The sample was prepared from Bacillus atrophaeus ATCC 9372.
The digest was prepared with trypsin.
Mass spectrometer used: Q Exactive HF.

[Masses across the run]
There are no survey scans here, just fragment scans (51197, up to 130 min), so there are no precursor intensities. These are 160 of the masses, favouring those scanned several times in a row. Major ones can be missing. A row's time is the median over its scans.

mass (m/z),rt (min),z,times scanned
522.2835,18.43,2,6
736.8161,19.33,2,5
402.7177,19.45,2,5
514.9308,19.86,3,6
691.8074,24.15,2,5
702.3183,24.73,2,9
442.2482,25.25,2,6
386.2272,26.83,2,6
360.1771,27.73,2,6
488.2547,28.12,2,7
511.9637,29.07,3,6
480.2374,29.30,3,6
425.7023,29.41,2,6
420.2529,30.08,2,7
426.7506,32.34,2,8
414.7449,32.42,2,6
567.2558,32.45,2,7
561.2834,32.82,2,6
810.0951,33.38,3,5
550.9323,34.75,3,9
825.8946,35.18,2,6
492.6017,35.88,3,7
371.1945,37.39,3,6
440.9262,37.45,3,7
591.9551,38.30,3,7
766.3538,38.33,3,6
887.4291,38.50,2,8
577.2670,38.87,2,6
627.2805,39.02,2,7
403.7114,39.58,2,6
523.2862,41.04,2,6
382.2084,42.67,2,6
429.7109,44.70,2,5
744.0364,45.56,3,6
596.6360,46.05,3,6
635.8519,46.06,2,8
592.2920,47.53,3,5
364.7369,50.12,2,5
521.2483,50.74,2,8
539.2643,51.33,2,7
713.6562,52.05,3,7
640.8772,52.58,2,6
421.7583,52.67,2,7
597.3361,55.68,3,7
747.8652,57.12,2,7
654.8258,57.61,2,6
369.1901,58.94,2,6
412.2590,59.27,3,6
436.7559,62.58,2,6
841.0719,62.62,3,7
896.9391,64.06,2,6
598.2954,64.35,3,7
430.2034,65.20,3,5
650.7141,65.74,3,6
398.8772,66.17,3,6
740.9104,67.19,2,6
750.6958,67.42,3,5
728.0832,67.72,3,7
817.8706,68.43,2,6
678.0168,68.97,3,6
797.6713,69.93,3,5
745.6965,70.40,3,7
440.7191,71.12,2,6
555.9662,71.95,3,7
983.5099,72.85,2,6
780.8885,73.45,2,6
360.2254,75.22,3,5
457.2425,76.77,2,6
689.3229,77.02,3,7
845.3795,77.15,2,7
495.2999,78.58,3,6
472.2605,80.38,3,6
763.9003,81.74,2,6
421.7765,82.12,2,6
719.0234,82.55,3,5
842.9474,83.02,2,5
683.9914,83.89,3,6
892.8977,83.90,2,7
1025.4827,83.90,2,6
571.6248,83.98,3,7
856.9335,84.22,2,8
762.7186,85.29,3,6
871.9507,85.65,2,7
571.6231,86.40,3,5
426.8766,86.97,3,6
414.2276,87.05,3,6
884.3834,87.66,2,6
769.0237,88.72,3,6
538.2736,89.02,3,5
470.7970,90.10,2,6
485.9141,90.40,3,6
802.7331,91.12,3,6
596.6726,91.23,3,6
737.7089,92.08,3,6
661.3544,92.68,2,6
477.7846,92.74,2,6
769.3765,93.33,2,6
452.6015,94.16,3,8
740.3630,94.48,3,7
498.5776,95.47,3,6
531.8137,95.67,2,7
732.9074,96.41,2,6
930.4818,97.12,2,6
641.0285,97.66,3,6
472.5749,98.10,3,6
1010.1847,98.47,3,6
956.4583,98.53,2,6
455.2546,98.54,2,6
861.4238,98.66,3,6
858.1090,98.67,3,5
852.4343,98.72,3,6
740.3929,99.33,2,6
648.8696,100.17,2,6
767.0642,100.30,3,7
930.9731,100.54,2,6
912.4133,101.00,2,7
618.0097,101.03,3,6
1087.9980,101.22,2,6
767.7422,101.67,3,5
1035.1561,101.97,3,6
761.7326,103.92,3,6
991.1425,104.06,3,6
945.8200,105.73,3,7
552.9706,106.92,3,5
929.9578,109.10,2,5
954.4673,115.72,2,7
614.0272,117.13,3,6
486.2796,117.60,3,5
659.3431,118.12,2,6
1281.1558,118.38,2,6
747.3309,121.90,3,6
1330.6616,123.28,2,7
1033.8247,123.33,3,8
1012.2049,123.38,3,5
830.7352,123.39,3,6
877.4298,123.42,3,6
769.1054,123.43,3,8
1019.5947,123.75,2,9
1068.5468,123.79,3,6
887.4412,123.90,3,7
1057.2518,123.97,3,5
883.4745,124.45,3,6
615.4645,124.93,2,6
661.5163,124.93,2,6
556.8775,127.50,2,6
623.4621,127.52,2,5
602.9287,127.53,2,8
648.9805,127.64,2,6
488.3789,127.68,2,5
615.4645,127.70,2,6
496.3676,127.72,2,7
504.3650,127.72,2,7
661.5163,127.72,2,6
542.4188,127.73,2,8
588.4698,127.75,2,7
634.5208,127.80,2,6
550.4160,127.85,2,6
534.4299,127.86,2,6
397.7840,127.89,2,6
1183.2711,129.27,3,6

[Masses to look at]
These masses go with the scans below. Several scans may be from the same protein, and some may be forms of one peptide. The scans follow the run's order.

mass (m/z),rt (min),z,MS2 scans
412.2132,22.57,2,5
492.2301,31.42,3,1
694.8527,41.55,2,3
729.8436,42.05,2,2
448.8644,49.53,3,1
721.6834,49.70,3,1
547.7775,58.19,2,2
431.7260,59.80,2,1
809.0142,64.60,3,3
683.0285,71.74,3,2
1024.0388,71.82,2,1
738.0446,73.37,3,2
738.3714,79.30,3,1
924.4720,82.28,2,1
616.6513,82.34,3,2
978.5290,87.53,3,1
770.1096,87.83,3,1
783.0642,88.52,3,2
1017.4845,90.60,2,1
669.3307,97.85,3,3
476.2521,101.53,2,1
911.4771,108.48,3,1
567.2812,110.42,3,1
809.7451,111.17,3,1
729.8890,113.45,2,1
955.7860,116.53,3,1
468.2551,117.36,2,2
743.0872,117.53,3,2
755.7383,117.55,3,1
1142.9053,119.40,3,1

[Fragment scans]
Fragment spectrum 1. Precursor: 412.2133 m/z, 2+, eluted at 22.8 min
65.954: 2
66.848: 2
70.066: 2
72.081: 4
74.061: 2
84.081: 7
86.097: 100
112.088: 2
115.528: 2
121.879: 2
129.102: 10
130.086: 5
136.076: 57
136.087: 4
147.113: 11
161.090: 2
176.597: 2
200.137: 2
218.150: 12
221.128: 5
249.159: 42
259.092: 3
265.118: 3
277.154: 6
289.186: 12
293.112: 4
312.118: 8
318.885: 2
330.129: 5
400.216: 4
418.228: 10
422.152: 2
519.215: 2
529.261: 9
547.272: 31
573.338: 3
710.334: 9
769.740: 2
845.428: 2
Fragment ions: y1 +K = 147.113, y2 +A = 218.150, y3 +A = 289.186, y4 +E = 418.228, y5 +E = 547.272, y6 +Y = 710.334, b2 +LY = 277.154, y1-18 = 129.102, y1-17 = 130.086, y2-18 = 200.137, y4-18 = 400.216, y5-18 = 529.261, a2 = 249.159, int. EE = 259.092, int. YE-28 = 265.118, int. YE = 293.112, int. EEA-18 = 312.118, int. EEA = 330.129, int. YEE = 422.152, K-17 immonium = 84.081, L/I immonium = 86.097, Y immonium = 136.076
Call: LYEEAAK
How sure: 0.99
Next best: none
From: Chaperone protein DnaK (dnaK, A0ABN3ZBE7)

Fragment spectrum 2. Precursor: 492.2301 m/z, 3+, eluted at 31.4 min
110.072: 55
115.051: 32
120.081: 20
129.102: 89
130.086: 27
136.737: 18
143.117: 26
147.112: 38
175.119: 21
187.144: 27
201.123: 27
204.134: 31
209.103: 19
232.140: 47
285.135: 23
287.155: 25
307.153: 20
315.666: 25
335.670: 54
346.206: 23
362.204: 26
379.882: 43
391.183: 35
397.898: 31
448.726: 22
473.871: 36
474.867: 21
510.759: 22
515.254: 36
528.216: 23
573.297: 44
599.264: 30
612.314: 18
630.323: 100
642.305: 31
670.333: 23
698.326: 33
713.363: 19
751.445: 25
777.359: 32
Fragment ions: y1 +K = 147.112, y2 +G = 204.134, y4 +GT = 362.204, y6 +PN = 573.297, y6^2 = 287.155, y7 +G = 630.323, y7^2 = 315.666, y8 +M[Oxidation] = 777.359, b2 +GG = 115.051, b5 +EFH = 528.216, b6 +A = 599.264, b7 +V = 698.326, y1-18 = 129.102, y1-17 = 130.086, y7-18 = 612.314, y7-17^2 = 307.153, y8-64 = 713.363, a7 = 670.333, int. HA = 209.103, int. FH = 285.135, H immonium = 110.072, F immonium = 120.081
Call: GGEFHAVM[Oxidation]GPNGTGK
How sure: 0.99
Next best: none
From: YurY (BATR1942_14270, A0ABN3ZCF9)

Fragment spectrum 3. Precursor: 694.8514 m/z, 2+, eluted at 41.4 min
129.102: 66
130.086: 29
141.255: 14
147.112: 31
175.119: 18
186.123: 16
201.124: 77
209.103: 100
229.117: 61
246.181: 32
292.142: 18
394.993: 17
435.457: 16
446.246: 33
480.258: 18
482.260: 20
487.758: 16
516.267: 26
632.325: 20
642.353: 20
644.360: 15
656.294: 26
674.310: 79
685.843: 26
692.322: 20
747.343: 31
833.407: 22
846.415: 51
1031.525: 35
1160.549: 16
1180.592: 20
Fragment ions: y1 +K = 147.112, y2 +V = 246.181, y5 +EEQ = 632.325, y6 +D = 747.343, y7 +V = 846.415, y8^2 +K = 487.758, y9 +G = 1031.525, y9^2 = 516.267, b2 +DL = 229.117, b6 = 642.353, y1-18 = 129.102, y1-17 = 130.086, a2 = 201.124, precursor-18^2 = 685.843, int. GK = 186.123
Call: DLEGKVDEEQVK
How sure: 0.99
Next best: none
From: Chaperone protein DnaK (dnaK, A0ABN3ZBE7)

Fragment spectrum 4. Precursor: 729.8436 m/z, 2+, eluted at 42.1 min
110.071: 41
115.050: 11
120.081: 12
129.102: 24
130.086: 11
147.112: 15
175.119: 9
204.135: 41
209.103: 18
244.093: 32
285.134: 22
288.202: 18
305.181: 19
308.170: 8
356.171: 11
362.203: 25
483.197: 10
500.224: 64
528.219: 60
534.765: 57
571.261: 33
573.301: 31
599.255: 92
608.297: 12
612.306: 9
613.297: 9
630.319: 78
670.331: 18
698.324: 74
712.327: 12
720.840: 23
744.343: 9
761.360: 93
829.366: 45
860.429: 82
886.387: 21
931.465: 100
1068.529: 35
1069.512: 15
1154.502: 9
Compared with scan 2, this peptide measures about 16.00 Da lighter. Shared peaks include scan 2's b5, b6, b7, y1, y2, y4, y6 and y7. Shifted by that mass: that scan's y8 to 761.360.
Fragment ions: y1 +K = 147.112, y2 +G = 204.135, y3 +T = 305.181, y4 +G = 362.203, y6 +PN = 573.301, y7 +G = 630.319, y8 +M = 761.360, y9 +V = 860.429, y10 +A = 931.465, y11 +H = 1068.529, y11^2 = 534.765, y12^2 +F = 608.297, b2 +GG = 115.050, b3 +E = 244.093, b5 +FH = 528.219, b6 +A = 599.255, b7 +V = 698.324, b8 +M = 829.366, b9 +G = 886.387, b12 +PNG = 1154.502, y1-18 = 129.102, y1-17 = 130.086, y7-18 = 612.306, y7-17 = 613.297, a5 = 500.224, a6 = 571.261, a7 = 670.331, precursor-18^2 = 720.840, int. HA = 209.103, int. FH = 285.134, int. HAV = 308.170, int. FHA = 356.171, H immonium = 110.071, F immonium = 120.081
Call: GGEFHAVMGPNGTGK
How sure: 0.99
Next best: none
From: YurY (BATR1942_14270, A0ABN3ZCF9)

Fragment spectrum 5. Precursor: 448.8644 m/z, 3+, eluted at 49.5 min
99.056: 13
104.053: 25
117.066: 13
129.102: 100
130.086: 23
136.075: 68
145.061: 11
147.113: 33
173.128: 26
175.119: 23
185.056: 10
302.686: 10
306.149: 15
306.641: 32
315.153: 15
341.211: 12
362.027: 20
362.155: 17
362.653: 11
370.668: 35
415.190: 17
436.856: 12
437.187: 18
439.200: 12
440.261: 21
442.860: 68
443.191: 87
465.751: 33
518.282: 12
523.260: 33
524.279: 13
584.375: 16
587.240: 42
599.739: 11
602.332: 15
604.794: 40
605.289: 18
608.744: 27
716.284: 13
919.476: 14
Fragment ions: -
Call: no confident match

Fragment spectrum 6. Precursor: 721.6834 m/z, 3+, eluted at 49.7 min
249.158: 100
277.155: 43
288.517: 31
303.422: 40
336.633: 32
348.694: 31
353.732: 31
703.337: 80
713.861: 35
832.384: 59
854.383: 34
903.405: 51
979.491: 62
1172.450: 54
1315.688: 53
Fragment ions: y8 = 703.337, y9 +E = 832.384, y10 +A = 903.405, b2 +LY = 277.155, a2 = 249.158
Call: LYEEAAKQAQQAEGAGNAEGK
How sure: 0.60
Next best: something unlisted - 0.40
From: Chaperone protein DnaK (dnaK, A0ABN3ZBE7), if the peptide is right

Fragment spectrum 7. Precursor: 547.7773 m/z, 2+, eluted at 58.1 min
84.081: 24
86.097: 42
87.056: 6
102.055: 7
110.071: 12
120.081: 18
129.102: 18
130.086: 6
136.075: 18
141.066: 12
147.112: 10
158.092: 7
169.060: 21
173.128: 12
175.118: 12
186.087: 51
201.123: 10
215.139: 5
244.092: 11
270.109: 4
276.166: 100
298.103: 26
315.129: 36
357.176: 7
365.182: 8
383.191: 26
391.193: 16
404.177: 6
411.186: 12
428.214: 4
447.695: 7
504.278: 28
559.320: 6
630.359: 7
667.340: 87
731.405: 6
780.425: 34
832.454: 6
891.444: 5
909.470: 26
Fragment ions: y1 +R = 175.118, y2 +T = 276.166, y3 +D = 391.193, y4 +I = 504.278, y5 +Y = 667.340, y6 +L = 780.425, y7 +E = 909.470, b2 +AN = 186.087, b3 +E = 315.129, b4 +L = 428.214, b2-17 = 169.060, b3-17 = 298.103, b4-17 = 411.186, a2 = 158.092, int. NE = 244.092, int. NEL = 357.176, L/I immonium = 86.097, N immonium = 87.056, E immonium = 102.055, Y immonium = 136.075
Call: ANELYIDTR
How sure: 0.99
Next best: none
From: Pyrroline-5-carboxylate reductase (BATR1942_04140, A0ABN3ZAI9)

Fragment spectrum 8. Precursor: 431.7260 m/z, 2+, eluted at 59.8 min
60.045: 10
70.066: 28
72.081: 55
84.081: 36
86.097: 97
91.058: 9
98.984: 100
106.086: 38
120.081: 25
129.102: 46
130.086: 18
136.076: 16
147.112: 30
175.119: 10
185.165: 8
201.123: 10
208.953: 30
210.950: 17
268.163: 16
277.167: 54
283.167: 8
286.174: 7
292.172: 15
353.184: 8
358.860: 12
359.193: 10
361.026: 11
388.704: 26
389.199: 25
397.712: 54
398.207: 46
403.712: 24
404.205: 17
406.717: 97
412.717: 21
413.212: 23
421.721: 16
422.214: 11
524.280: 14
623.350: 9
Fragment ions: -
Call: none found

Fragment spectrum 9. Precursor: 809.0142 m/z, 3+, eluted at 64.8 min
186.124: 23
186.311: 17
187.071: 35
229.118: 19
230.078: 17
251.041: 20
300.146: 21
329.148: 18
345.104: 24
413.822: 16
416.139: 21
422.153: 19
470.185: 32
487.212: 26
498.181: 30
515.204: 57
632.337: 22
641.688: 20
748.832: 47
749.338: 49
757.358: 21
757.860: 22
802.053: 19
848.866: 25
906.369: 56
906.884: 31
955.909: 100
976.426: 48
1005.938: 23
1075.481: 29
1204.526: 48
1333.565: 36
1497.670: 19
Fragment ions: y5 = 632.337, y8 +NDD = 976.426, y9 +V = 1075.481, y10 +E = 1204.526, y11 +E = 1333.565, y12^2 +Y = 748.832, y14^2 +AE = 848.866, y15^2 +D = 906.369, y16^2 +V = 955.909, b2 +AD = 187.071, b4 +DN = 416.139, b5 +V = 515.204, b5-17 = 498.181, a5 = 487.212, int. EV = 229.118, int. DDN = 345.104, int. EYE = 422.153, y12^2 iso1 = 749.338
Call: ADDNVVDAEYEEVNDDDQNKK
How sure: 0.99
Next best: none
From: Chaperone protein DnaK (dnaK, A0ABN3ZBE7)

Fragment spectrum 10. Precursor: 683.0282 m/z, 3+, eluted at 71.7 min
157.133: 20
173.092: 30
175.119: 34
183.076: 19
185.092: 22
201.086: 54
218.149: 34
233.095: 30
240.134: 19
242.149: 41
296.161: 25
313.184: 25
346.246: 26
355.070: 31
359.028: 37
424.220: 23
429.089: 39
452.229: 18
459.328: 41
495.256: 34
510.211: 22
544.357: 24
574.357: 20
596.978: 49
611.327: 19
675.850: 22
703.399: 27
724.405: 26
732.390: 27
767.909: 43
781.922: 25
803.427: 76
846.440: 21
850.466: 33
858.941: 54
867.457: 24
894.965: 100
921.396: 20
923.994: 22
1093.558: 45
Fragment ions: y2 +AK = 218.149, y3 +K = 346.246, y4 +I = 459.328, y5 +D = 574.357, y6 +E = 703.399, y7 +F = 850.466, y9 +NE = 1093.558, y10^2 +K = 611.327, y11^2 +E = 675.850, y12^2 +I = 732.390, y13^2 +A = 767.909, y14^2 +A = 803.427, y15^2 +Q = 867.457, y16^2 +L = 923.994, b2 +EA = 201.086, y15-17^2 = 858.941, b2-18 = 183.076, b3-18 = 296.161, b4-18 = 424.220, b5-18 = 495.256, a2 = 173.092, int. LQ = 242.149, int. ALQ = 313.184
Call: EALQAAIEKNEFEDIKAK
How sure: 0.99
Next best: none
From: Chaperone protein DnaK (dnaK, A0ABN3ZBE7)

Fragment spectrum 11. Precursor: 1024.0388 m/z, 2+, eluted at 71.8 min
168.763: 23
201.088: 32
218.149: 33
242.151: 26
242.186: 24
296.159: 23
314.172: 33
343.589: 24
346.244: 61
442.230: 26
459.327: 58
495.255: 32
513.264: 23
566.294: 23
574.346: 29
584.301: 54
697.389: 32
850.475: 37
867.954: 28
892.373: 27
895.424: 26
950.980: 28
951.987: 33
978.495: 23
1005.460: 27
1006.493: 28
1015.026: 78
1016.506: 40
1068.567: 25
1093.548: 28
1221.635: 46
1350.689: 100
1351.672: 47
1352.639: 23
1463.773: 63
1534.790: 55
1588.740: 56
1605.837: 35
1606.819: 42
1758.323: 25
Same neutral mass as scan 10, in a different charge state and at about the same time. Shared peaks include scan 10's b2, y2, y3, y4, y5, y7 and y9.
Fragment ions: y2 +AK = 218.149, y3 +K = 346.244, y4 +I = 459.327, y5 +D = 574.346, y7 +FE = 850.475, y9 +NE = 1093.548, y10 +K = 1221.635, y11 +E = 1350.689, y12 +I = 1463.773, y13 +A = 1534.790, y14 +A = 1605.837, b2 +EA = 201.088, b3 +L = 314.172, b4 +Q = 442.230, b5 +A = 513.264, b6 +A = 584.301, b7 +I = 697.389, b10 +EKN = 1068.567, b14 = 1588.740, b17^2 +IKA = 950.980, b3-18 = 296.159, b5-18 = 495.255, b6-18 = 566.294, precursor-18^2 = 1015.026, int. LQ = 242.151, int. IK = 242.186
Call: EALQAAIEKNEFEDIKAK
How sure: 0.99
Next best: none
From: Chaperone protein DnaK (dnaK, A0ABN3ZBE7)

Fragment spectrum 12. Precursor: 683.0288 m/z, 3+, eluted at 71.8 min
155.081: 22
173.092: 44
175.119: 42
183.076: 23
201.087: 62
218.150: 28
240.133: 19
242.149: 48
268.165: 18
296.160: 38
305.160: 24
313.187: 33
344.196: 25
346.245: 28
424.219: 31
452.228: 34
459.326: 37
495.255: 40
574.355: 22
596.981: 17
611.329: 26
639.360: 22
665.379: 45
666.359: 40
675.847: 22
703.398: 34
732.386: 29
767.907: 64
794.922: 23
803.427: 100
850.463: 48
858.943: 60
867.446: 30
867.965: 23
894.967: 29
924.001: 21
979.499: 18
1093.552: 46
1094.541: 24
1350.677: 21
The same neutral mass as scan 11, in a different charge state and at about the same time. Recurring here: scan 11's b2, y2, y3, y4, y5, y7, y9 and y11.
Fragment ions: y2 +AK = 218.150, y3 +K = 346.245, y4 +I = 459.326, y5 +D = 574.355, y6 +E = 703.398, y7 +F = 850.463, y8 +E = 979.499, y9 +N = 1093.552, y10^2 +K = 611.329, y11 +E = 1350.677, y11^2 = 675.847, y12^2 +I = 732.386, y13^2 +A = 767.907, y14^2 +A = 803.427, y15^2 +Q = 867.446, y16^2 +L = 924.001, b2 +EA = 201.087, y14-17^2 = 794.922, y15-17^2 = 858.943, b2-18 = 183.076, b3-18 = 296.160, b4-18 = 424.219, b5-18 = 495.255, a2 = 173.092, int. LQ = 242.149, int. ALQ = 313.187
Call: EALQAAIEKNEFEDIKAK
How sure: 0.99
Next best: none
From: Chaperone protein DnaK (dnaK, A0ABN3ZBE7)

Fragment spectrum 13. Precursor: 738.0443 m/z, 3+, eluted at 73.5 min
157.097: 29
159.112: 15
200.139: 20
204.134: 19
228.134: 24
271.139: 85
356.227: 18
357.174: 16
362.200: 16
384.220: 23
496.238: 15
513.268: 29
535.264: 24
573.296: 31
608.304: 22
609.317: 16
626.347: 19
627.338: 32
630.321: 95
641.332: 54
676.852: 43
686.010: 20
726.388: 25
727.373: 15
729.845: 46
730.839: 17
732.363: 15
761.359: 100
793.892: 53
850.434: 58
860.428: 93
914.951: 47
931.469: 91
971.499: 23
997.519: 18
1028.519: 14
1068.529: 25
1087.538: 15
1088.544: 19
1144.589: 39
Compared with scan 4, this peptide measures about 753.44 Da heavier. The peaks in common include scan 4's y4, y6, y7, y8, y9, y10, y11 and y12^2. Shifted by that mass: scan 4's b3 to 997.519 (b10 here).
Fragment ions: y2 +GK = 204.134, y4 +GT = 362.200, y6 +PN = 573.296, y7 +G = 630.321, y8 +M = 761.359, y9 +V = 860.428, y10 +A = 931.469, y11 +H = 1068.529, y12^2 +F = 608.304, y15^2 +GGE = 729.845, y16^2 +K = 793.892, y17^2 +I = 850.434, y18^2 +E = 914.951, y19^2 +L = 971.499, y20^2 +N = 1028.519, y20^3 = 686.010, b2 +GV = 157.097, b3 +N = 271.139, b4 +L = 384.220, b5 +E = 513.268, b6 +I = 626.347, b10 = 997.519, b11 +F = 1144.589, b12^2 +H = 641.332, b13^2 +A = 676.852, b14^2 +V = 726.388, b5-17 = 496.238, b6-17 = 609.317, a4 = 356.227, precursor-17^3 = 732.363, int. NL-28 = 200.139, int. NL = 228.134, int. NLE = 357.174
Call: GVNLEIKGGEFHAVMGPNGTGK
How sure: 0.99
Next best: none
From: YurY (BATR1942_14270, A0ABN3ZCF9)

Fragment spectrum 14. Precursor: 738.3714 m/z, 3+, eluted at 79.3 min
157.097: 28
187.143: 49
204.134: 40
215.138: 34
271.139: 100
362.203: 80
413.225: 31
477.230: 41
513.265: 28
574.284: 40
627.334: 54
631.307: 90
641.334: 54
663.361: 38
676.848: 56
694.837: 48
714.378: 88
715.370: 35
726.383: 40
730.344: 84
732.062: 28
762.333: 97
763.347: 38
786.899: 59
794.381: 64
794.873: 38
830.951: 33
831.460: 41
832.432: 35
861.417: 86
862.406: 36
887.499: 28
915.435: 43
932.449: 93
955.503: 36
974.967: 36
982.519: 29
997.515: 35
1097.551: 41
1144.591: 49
Compared with scan 13, the neutral mass is about 0.98 Da heavier. Recurring here: that scan's b5, b10, b11, b12^2, b13^2, b14^2, y2 and y4. Moved by the same mass: that scan's y6 to 574.284, y7 to 631.307, y8 to 762.333, y9 to 861.417, y10 to 932.449.
Fragment ions: y2 +GK = 204.134, y4 +GT = 362.203, y5 +N[Deamidated] = 477.230, y6 +P = 574.284, y7 +G = 631.307, y8 +M = 762.333, y9 +V = 861.417, y10 +A = 932.449, y15^2 = 730.344, y16^2 +K = 794.381, y18^2 +EI = 915.435, b2 +GV = 157.097, b3 +N = 271.139, b5 +LE = 513.265, b10 = 997.515, b11 +F = 1144.591, b12^2 +H = 641.334, b13^2 +A = 676.848, b14^2 +V = 726.383
Call: GVNLEIKGGEFHAVMGPN[Deamidated]GTGK
How sure: 0.98
Next best: none
From: YurY (BATR1942_14270, A0ABN3ZCF9)

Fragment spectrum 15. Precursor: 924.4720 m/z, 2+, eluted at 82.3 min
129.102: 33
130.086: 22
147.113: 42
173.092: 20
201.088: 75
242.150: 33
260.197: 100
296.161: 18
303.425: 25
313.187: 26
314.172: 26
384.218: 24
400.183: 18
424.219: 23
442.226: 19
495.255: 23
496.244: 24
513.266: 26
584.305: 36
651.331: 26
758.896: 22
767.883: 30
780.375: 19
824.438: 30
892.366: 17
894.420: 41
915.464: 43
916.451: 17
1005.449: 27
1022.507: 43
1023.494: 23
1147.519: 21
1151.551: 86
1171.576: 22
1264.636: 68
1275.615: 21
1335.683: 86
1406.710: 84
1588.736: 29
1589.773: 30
Compared with scan 10, the neutral mass is about 199.13 Da lighter. Recurring here: scan 10's b2. Shifted by that mass, divided by the ion's charge: scan 10's y3 to 147.113 (y1 here), y4 to 260.197 (y2 here), y7 to 651.331 (y5 here), y9 to 894.420 (y7 here), y15^2 to 767.883 (y13^2 here).
Fragment ions: y1 +K = 147.113, y2 +I = 260.197, y5 +FED = 651.331, y6 +E = 780.375, y7 +N = 894.420, y8 +K = 1022.507, y9 +E = 1151.551, y10 +I = 1264.636, y11 +A = 1335.683, y12 +A = 1406.710, y13^2 +Q = 767.883, y14^2 +L = 824.438, b2 +EA = 201.088, b3 +L = 314.172, b4 +Q = 442.226, b5 +A = 513.266, b6 +A = 584.305, b14 = 1588.736, y1-18 = 129.102, y1-17 = 130.086, y13-18^2 = 758.896, b3-18 = 296.161, b4-18 = 424.219, b5-18 = 495.255, b5-17 = 496.244, a2 = 173.092, precursor-18^2 = 915.464, int. LQ = 242.150, int. ALQ = 313.187
Call: EALQAAIEKNEFEDIK
How sure: 0.99
Next best: none
From: Chaperone protein DnaK (dnaK, A0ABN3ZBE7)

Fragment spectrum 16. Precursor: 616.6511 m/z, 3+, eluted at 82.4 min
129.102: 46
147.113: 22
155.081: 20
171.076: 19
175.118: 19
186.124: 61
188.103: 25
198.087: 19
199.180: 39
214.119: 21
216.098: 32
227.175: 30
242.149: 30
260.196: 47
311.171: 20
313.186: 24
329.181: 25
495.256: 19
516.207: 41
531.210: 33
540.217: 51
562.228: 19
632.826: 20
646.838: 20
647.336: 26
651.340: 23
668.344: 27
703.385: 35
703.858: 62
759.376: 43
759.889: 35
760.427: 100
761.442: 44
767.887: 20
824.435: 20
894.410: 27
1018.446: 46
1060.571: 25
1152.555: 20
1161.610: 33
The same neutral mass as scan 15, in a different charge state and at about the same time. Shared peaks include scan 15's y1, y2, y5, y7, y13^2 and y14^2.
Fragment ions: y1 +K = 147.113, y2 +I = 260.196, y5 +FED = 651.340, y7 +NE = 894.410, y10^2 +IEK = 632.826, y11^2 +A = 668.344, y12^2 +A = 703.858, y13^2 +Q = 767.887, y14^2 +L = 824.435, y1-18 = 129.102, y13-17^2 = 759.376, b5-18 = 495.256, int. ALQ = 313.186
Call: EALQAAIEKNEFEDIK
How sure: 0.99
Next best: none
From: Chaperone protein DnaK (dnaK, A0ABN3ZBE7)

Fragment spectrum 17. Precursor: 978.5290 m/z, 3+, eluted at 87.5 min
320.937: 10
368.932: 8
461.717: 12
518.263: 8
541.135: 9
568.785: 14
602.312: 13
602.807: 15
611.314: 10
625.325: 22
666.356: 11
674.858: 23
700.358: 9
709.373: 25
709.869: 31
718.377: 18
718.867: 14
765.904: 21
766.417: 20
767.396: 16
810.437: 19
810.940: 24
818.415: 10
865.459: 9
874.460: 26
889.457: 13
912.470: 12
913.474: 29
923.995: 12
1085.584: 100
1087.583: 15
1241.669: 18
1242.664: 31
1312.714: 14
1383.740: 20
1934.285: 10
Fragment ions: y7 = 818.415, y8 +A = 889.457, y10 +PV = 1085.584, y12 +GV = 1241.669, y13 +A = 1312.714, y14 +A = 1383.740, b10^2 = 568.785, b11^2 +I = 625.325, b12^2 +V = 674.858, b13^2 +S = 718.377, b15^2 +IA = 810.437, b17^2 +AG = 874.460, b18^2 +V = 923.995, b24^2 = 1242.664, b12-17^2 = 666.356, b13-18^2 = 709.373, b13-17^2 = 709.869, b14-18^2 = 765.904, b14-17^2 = 766.417, b17-18^2 = 865.459, b15^2 iso1 = 810.940
Call: LTPHINHDAHIVSIAAGVPVAELQAETK with an M+2 precursor
How sure: 0.90
Next best: none
From: Pyrroline-5-carboxylate reductase (BATR1942_04140, A0ABN3ZAI9)

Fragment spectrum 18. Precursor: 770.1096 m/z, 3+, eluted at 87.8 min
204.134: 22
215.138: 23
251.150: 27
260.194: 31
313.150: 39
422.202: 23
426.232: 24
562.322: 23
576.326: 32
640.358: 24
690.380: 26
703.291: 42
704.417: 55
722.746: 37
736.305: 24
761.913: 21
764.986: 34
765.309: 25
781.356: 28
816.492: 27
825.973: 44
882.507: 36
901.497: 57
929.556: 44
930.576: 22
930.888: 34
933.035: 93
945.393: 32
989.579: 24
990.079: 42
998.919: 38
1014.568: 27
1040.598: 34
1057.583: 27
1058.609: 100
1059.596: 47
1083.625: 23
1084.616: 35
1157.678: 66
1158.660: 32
Fragment ions: y2 +LK = 260.194, y7 = 816.492, y8 +I = 929.556, y9 +E = 1058.609, y10 +V = 1157.678, y12^2 +LH = 704.417, y13^2 +D = 761.913, y14^2 +K = 825.973, y15^2 +I = 882.507, y16^2 +T = 933.035, y17^2 +L = 989.579, y19^2 +ST = 1083.625, y19^3 = 722.746, b9 = 901.497, b10 +L = 1014.568, b11^2 +H = 576.326, b13^2 +VE = 690.380, y9-18 = 1040.598, b4-18 = 313.150, b5-18 = 426.232, b7-18 = 640.358, int. TL = 215.138, int. LH = 251.150, y17^2 iso1 = 990.079
Call: AASTLTIKDLHVEIEGKEILK
How sure: 0.99
Next best: none
From: YurY (BATR1942_14270, A0ABN3ZCF9)

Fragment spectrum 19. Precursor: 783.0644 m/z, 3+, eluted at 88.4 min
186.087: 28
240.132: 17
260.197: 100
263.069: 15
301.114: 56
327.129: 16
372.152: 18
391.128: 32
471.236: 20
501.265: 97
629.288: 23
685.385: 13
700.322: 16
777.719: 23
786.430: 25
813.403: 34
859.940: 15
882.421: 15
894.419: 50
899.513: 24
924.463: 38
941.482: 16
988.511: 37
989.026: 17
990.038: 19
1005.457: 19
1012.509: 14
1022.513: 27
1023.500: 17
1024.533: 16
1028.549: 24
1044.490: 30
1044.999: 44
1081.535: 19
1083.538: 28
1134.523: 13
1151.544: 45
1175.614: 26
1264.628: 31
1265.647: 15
Against scan 15, this peptide measures about 499.24 Da heavier. The peaks in common include that scan's y2, y7, y8, y9 and y10. Moved by the same mass: scan 15's b2 to 700.322 (b7 here), b3 to 813.403 (b8 here), b4 to 941.482 (b9 here), b5 to 1012.509 (b10 here), b6 to 1083.538 (b11 here).
Fragment ions: y2 +IK = 260.197, y7 = 894.419, y8 +K = 1022.513, y9 +E = 1151.544, y10 +I = 1264.628, y15^2 = 859.940, y16^2 +E = 924.463, y17^2 +K = 988.511, y19^2 +DA = 1081.535, b2 +AN = 186.087, b3 +D = 301.114, b4 +A = 372.152, b6 +KE = 629.288, b7 +A = 700.322, b8 +L = 813.403, b9 +Q = 941.482, b9^2 = 471.236, b10 +A = 1012.509, b11 +A = 1083.538, b19^2 = 1044.490, y9-17 = 1134.523, b19^2 iso1 = 1044.999
Call: ANDAKEALQAAIEKNEFEDIK
How sure: 0.99
Next best: none
From: Chaperone protein DnaK (dnaK, A0ABN3ZBE7)

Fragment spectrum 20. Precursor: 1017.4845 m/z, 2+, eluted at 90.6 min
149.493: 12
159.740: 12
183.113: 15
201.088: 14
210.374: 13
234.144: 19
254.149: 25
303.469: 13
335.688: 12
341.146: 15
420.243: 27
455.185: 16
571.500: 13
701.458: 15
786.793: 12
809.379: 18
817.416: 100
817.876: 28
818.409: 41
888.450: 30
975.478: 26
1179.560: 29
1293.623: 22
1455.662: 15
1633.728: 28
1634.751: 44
Fragment ions: y2 +SK = 234.144, y4 +SV = 420.243, y7 +PNW = 817.416, y8 +A = 888.450, y9 +S = 975.478, y11 +GF = 1179.560, y12 +N = 1293.623, y15 +PDQ = 1633.728, b2-18 = 183.113, b3-18 = 254.149, int. PDQ = 341.146, int. PDQN = 455.185
Call: LSAEPDQNGFSAPNWSVSK
How sure: 0.90
Next best: none
From: Hydrolase subunit antagonist of KipI (BATR1942_20760, A0ABM5M4P7)

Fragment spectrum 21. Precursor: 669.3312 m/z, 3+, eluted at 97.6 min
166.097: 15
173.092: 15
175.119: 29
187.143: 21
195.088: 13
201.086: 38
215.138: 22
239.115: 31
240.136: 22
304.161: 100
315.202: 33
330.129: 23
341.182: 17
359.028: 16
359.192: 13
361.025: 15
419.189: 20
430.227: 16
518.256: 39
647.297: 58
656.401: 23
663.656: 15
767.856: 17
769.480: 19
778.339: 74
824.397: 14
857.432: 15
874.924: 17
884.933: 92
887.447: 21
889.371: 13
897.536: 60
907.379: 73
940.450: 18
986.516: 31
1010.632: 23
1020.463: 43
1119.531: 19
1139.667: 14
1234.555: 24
Fragment ions: y1 +R = 175.119, y2 +E = 304.161, y3 +D = 419.189, y4 +V = 518.256, y5 +E = 647.297, y6 +M = 778.339, y7 +E = 907.379, y8 +L = 1020.463, y9 +V = 1119.531, y10 +D = 1234.555, y13^2 +DGK = 767.856, y14^2 +L = 824.397, y15^2 +T = 874.924, b4 = 359.192, b9 = 887.447, b10 +V = 986.516, y7-18 = 889.371, b3-18 = 240.136, b4-18 = 341.182, precursor-17^3 = 663.656, int. IT-28 = 187.143, int. IT = 215.138
Call: GSITLDGKDVLEMEVDER
How sure: 0.99
Next best: none
From: YurY (BATR1942_14270, A0ABN3ZCF9)

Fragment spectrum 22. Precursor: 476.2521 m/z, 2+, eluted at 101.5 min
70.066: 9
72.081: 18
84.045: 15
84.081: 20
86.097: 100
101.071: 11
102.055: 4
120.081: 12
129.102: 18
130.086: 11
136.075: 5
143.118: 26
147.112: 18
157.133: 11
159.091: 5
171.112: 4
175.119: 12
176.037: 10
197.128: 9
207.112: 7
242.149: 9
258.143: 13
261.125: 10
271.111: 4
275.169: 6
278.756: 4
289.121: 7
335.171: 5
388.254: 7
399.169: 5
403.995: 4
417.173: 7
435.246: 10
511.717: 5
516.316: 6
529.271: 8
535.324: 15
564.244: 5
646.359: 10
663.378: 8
Fragment ions: y1 +K = 147.112, y2 +Q = 275.169, y3 +I = 388.254, b4 = 564.244, y1-18 = 129.102, y1-17 = 130.086, y2-17 = 258.143, Q-17 immonium = 84.045, K-17 immonium = 84.081, L/I immonium = 86.097, Q immonium = 101.071, F immonium = 120.081
Call: [Acetyl]-M[Oxidation]FNLIQK
How sure: 0.50
Next best: something unlisted - 0.50
From: Tryptophan synthase alpha chain (trpA, A0ABM5LYE4), if the peptide is right

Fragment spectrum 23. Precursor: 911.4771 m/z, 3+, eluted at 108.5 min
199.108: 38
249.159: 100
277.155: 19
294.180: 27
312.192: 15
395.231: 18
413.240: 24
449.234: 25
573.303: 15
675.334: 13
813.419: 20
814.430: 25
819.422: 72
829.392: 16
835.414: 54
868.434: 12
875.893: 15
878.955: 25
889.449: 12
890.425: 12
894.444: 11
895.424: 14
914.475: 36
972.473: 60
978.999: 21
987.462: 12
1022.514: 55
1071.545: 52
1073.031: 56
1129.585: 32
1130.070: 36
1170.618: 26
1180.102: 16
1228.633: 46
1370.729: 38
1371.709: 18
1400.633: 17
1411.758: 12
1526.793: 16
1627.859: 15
Fragment ions: y4 = 449.234, y8 = 835.414, y9 +H = 972.473, y10 +V = 1071.545, y11 +V = 1170.618, y13 +SL = 1370.729, y15 +GV = 1526.793, y16 +T = 1627.859, y16^2 = 814.430, y17^2 +E = 878.955, y18^2 +A = 914.475, y19^2 +E = 978.999, y20^2 +S = 1022.514, y21^2 +T = 1073.031, y22^2 +L = 1129.585, y23^2 +T = 1180.102, y24^2 +P = 1228.633, y24^3 = 819.422, b2 +YI = 277.155, a2 = 249.159, int. PT = 199.108, int. IPT-18 = 294.180, int. IPT = 312.192, int. PTLT = 413.240
Call: YIPTLTSEAETGVSLVVHGETVSSQK
How sure: 0.90
Next best: none
From: Pyrroline-5-carboxylate reductase (BATR1942_04140, A0ABN3ZAI9)

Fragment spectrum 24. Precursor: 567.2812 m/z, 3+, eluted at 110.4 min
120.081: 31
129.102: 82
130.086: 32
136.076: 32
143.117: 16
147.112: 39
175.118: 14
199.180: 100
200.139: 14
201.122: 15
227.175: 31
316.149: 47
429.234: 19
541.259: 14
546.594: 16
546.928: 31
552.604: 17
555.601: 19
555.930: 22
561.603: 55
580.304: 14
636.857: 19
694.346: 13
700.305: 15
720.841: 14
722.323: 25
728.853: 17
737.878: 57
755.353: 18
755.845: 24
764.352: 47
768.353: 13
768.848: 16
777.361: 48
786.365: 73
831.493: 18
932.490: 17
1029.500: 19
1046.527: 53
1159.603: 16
Fragment ions: -
Call: no confident match

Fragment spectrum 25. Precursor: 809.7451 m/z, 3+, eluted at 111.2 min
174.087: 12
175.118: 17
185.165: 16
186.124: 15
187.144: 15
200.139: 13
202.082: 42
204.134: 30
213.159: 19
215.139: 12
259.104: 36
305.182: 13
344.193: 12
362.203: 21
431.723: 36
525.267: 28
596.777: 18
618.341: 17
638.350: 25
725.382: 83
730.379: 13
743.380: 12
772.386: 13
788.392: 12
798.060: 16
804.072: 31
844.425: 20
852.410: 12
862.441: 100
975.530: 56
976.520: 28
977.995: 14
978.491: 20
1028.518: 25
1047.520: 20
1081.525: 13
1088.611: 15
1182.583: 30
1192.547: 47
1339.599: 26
Fragment ions: y2 +GK = 204.134, y3 +T = 305.182, y4 +G = 362.203, y5 +Y = 525.267, y6 +L = 638.350, y7 +S = 725.382, y8 +H = 862.441, y8^2 = 431.723, y9 +I = 975.530, y10 +L = 1088.611, y11^2 +F = 618.341, y17^2 = 977.995, y18^2 +T = 1028.518, b2 +NS = 202.082, b3 +G = 259.104, b7 = 730.379, b11 = 1192.547, b11^2 = 596.777, y2-18 = 186.124, y4-18 = 344.193, y8-18 = 844.425, a2 = 174.087, precursor-17^3 = 804.072, int. LT-28 = 187.144, int. LT = 215.139, y17^2 iso1 = 978.491
Call: NSGLTKEEAFDFLIHSLYGTGK
How sure: 0.99
Next best: none
From: Pyrroline-5-carboxylate reductase (BATR1942_04140, A0ABN3ZAI9)

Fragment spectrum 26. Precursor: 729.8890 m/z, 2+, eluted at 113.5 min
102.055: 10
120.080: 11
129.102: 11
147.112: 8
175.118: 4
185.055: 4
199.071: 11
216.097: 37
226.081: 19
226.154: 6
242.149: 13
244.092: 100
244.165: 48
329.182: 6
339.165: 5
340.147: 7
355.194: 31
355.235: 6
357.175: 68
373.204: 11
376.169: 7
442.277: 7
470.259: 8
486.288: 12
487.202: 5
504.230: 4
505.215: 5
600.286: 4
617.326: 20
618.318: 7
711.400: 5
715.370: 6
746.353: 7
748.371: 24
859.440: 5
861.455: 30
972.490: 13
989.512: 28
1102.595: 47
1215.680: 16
Fragment ions: y1 +K = 147.112, y2 +P = 244.165, y3 +E = 373.204, y4 +I = 486.288, y5 +M = 617.326, y6 +M = 748.371, y7 +L = 861.455, y8 +Q = 989.512, y9 +L = 1102.595, y10 +I = 1215.680, b2 +NE = 244.092, b3 +I = 357.175, b4 +L = 470.259, b6 +QL = 711.400, y1-18 = 129.102, y2-18 = 226.154, y3-18 = 355.194, y8-17 = 972.490, b2-18 = 226.081, b3-18 = 339.165, b3-17 = 340.147, a2 = 216.097, a3 = 329.182, int. LQ = 242.149, int. ILQ = 355.235, int. LMM = 376.169, int. QLMM = 504.230, int. MMIE = 505.215, E immonium = 102.055
Call: NEILQLMMIEPK
How sure: 0.99
Next best: none
From: YurY (BATR1942_14270, A0ABN3ZCF9)

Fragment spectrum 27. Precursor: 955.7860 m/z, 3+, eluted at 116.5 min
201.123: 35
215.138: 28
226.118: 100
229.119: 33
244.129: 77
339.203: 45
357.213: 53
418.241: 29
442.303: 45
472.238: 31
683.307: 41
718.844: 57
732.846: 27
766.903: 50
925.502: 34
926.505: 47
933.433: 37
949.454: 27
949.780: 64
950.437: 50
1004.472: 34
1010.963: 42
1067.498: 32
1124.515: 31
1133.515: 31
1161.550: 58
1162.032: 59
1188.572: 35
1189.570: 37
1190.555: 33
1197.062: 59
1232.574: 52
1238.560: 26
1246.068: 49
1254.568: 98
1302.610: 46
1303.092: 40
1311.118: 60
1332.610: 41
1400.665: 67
Fragment ions: -
Call: unknown

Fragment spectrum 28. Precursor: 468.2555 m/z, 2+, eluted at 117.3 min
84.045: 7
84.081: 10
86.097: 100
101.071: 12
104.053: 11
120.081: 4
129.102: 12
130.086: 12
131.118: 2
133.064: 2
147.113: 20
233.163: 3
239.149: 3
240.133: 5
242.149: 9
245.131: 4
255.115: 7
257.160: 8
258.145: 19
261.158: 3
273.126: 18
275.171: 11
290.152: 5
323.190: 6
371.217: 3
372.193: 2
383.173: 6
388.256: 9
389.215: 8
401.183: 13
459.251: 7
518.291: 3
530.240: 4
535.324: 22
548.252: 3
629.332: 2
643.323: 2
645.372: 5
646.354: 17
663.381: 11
Fragment ions: y1 +K = 147.113, y2 +Q = 275.171, y3 +I = 388.256, b4 = 548.252, y1-18 = 129.102, y1-17 = 130.086, y2-18 = 257.160, y2-17 = 258.145, b4-18 = 530.240, b5-18 = 643.323, precursor-18^2 = 459.251, int. IQ = 242.149, Q-17 immonium = 84.045, K-17 immonium = 84.081, L/I immonium = 86.097, Q immonium = 101.071, M immonium = 104.053, F immonium = 120.081
Call: [Acetyl]-MFNLIQK
How sure: 0.50
Next best: something unlisted - 0.50
From: Tryptophan synthase alpha chain (trpA, A0ABM5LYE4), if the peptide is right

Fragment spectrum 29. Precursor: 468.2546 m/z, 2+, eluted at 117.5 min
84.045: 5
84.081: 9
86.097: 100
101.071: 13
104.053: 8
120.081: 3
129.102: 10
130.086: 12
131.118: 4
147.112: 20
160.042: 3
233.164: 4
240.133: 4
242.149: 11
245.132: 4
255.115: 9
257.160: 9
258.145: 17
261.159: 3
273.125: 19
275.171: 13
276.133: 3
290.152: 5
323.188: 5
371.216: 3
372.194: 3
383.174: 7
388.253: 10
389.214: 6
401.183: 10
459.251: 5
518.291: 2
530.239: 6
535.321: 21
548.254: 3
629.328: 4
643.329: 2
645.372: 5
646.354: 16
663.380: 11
Fragment ions: y1 +K = 147.112, y2 +Q = 275.171, y3 +I = 388.253, b4 = 548.254, y1-18 = 129.102, y1-17 = 130.086, y2-18 = 257.160, y2-17 = 258.145, b4-18 = 530.239, b5-18 = 643.329, precursor-18^2 = 459.251, int. IQ = 242.149, Q-17 immonium = 84.045, K-17 immonium = 84.081, L/I immonium = 86.097, Q immonium = 101.071, M immonium = 104.053, F immonium = 120.081
Call: [Acetyl]-MFNLIQK
How sure: 0.50
Next best: something unlisted - 0.50
From: Tryptophan synthase alpha chain (trpA, A0ABM5LYE4), if the peptide is right

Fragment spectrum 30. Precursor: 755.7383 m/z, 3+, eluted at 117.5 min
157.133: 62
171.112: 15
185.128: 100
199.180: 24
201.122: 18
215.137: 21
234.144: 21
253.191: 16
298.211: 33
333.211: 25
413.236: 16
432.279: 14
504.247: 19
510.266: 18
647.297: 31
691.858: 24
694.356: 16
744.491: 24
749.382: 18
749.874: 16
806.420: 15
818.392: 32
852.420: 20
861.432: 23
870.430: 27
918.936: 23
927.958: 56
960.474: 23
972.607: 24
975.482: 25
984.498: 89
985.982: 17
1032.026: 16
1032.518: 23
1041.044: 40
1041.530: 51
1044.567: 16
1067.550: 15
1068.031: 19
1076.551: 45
Fragment ions: y2 +SK = 234.144, y3 +V = 333.211, y4 +V = 432.279, y7 +ALK = 744.491, y9 +ID = 972.607, y13^2 = 691.858, y14^2 +D = 749.382, y16^2 +EI = 870.430, y17^2 +D = 927.958, y18^2 +L = 984.498, y19^2 +I = 1041.044, y19^3 = 694.356, y20^2 +A = 1076.551, b2 +IA = 185.128, b3 +I = 298.211, y16-18^2 = 861.432, y17-18^2 = 918.936, y18-18^2 = 975.482, y19-18^2 = 1032.026, y19-17^2 = 1032.518, y20-18^2 = 1067.550, y20-17^2 = 1068.031, a2 = 157.133, int. GL = 171.112, int. AILD = 413.236
Call: IAILDEIDSGLDIDALKVVSK plus a potassium ion in place of a proton (+37.956 Da), site not determined
How sure: 0.90
Next best: none
From: YurY (BATR1942_14270, A0ABN3ZCF9)

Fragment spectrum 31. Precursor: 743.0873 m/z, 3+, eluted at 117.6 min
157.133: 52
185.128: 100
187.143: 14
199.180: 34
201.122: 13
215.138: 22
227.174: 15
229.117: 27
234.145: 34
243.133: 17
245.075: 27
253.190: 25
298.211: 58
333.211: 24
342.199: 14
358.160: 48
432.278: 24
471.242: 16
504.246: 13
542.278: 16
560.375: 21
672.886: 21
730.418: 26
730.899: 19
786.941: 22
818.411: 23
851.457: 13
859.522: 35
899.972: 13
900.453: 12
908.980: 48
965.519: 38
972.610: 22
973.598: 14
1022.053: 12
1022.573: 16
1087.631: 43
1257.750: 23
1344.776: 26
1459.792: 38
Against scan 30, the neutral mass is about 37.95 Da lighter. Shared peaks include that scan's b2, b3, y2, y3, y4 and y9. Shifted by that mass, divided by the ion's charge: that scan's y13^2 to 672.886, y16^2 to 851.457, y17^2 to 908.980, y18^2 to 965.519, y19^2 to 1022.053.
Fragment ions: y2 +SK = 234.145, y3 +V = 333.211, y4 +V = 432.278, y5 +K = 560.375, y8 +DAL = 859.522, y9 +I = 972.610, y10 +D = 1087.631, y12 +GL = 1257.750, y13 +S = 1344.776, y13^2 = 672.886, y14 +D = 1459.792, y15^2 +I = 786.941, y16^2 +E = 851.457, y17^2 +D = 908.980, y18^2 +L = 965.519, y19^2 +I = 1022.053, b2 +IA = 185.128, b3 +I = 298.211, y17-18^2 = 899.972, y17-17^2 = 900.453, a2 = 157.133, int. IL-28 = 199.180, int. LD-28 = 201.122, int. EI-28 = 215.138, int. IL = 227.174, int. LD = 229.117, int. EI = 243.133, int. DE = 245.075, int. ILD = 342.199, int. LDE = 358.160, int. ILDE = 471.242
Call: IAILDEIDSGLDIDALKVVSK
How sure: 0.99
Next best: none
From: YurY (BATR1942_14270, A0ABN3ZCF9)

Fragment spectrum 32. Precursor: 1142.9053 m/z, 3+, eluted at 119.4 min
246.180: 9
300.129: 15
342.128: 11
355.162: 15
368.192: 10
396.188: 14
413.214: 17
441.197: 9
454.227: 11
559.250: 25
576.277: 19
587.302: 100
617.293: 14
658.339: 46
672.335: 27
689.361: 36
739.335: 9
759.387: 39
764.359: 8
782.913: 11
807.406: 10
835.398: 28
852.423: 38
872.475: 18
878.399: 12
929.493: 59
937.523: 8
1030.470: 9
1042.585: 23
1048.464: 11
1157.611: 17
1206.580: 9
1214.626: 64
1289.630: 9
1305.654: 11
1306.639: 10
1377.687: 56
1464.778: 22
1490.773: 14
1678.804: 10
Fragment ions: -
Call: no peptide assigned

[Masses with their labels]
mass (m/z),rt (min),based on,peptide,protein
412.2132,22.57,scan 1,LYEEAAK,dnaK
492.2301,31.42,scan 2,GGEFHAVM[Oxidation]GPNGTGK,YurY (A0ABN3ZCF9)
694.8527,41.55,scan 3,DLEGKVDEEQVK,dnaK
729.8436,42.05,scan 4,GGEFHAVMGPNGTGK,YurY (A0ABN3ZCF9)
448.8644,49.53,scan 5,not assigned,-
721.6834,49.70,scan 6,LYEEAAKQAQQAEGAGNAEGK (uncertain),"dnaK, if the peptide is right"
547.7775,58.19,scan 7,ANELYIDTR,Pyrroline-5-carboxylate reductase (A0ABN3ZAI9)
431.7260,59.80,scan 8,not assigned,-
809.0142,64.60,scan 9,ADDNVVDAEYEEVNDDDQNKK,dnaK
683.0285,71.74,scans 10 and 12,EALQAAIEKNEFEDIKAK,dnaK
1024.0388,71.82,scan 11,EALQAAIEKNEFEDIKAK,dnaK
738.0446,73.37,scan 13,GVNLEIKGGEFHAVMGPNGTGK,YurY (A0ABN3ZCF9)
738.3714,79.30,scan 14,GVNLEIKGGEFHAVMGPN[Deamidated]GTGK,YurY (A0ABN3ZCF9)
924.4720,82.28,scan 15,EALQAAIEKNEFEDIK,dnaK
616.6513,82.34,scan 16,EALQAAIEKNEFEDIK,dnaK
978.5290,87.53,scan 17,LTPHINHDAHIVSIAAGVPVAELQAETK with an M+2 precursor,Pyrroline-5-carboxylate reductase (A0ABN3ZAI9)
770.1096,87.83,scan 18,AASTLTIKDLHVEIEGKEILK,YurY (A0ABN3ZCF9)
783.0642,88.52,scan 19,ANDAKEALQAAIEKNEFEDIK,dnaK
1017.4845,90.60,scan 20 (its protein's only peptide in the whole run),LSAEPDQNGFSAPNWSVSK,Hydrolase subunit antagonist of KipI (A0ABM5M4P7) (rests on one peptide)
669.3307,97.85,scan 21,GSITLDGKDVLEMEVDER,YurY (A0ABN3ZCF9)
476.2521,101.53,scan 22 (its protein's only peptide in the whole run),[Acetyl]-M[Oxidation]FNLIQK (uncertain),"trpA, if the peptide is right (rests on one peptide)"
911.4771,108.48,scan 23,YIPTLTSEAETGVSLVVHGETVSSQK,Pyrroline-5-carboxylate reductase (A0ABN3ZAI9)
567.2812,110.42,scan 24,not assigned,-
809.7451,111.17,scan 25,NSGLTKEEAFDFLIHSLYGTGK,Pyrroline-5-carboxylate reductase (A0ABN3ZAI9)
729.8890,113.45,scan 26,NEILQLMMIEPK,YurY (A0ABN3ZCF9)
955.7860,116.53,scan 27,not assigned,-
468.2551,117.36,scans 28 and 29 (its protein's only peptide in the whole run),[Acetyl]-MFNLIQK (uncertain),"trpA, if the peptide is right (rests on one peptide)"
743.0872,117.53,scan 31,IAILDEIDSGLDIDALKVVSK,YurY (A0ABN3ZCF9)
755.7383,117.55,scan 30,"IAILDEIDSGLDIDALKVVSK and a potassium ion in place of a proton (+37.956 Da), position not fixed by the fragments",YurY (A0ABN3ZCF9)
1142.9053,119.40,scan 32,not assigned,-

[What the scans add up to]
- Scans 1, 3, 9, 10, 11, 12, 15, 16 and 19: 6 peptides of Chaperone protein DnaK (dnaK, A0ABN3ZBE7). These scans cover residues 522-533, 535-557, 572-578 and 593-613 of its 613 residues. Scan 6 may belong here too.
- Scans 2, 4, 13, 14, 18, 21, 26, 30 and 31: 6 peptides of YurY (BATR1942_14270, A0ABN3ZCF9). These scans cover residues 2-44, 62-79 and 156-188 of its 261 residues.
- Scans 7, 17, 23 and 25: 4 peptides of Pyrroline-5-carboxylate reductase (BATR1942_04140, A0ABN3ZAI9). These scans cover residues 28-36, 83-110, 116-141 and 191-212 of its 272 residues.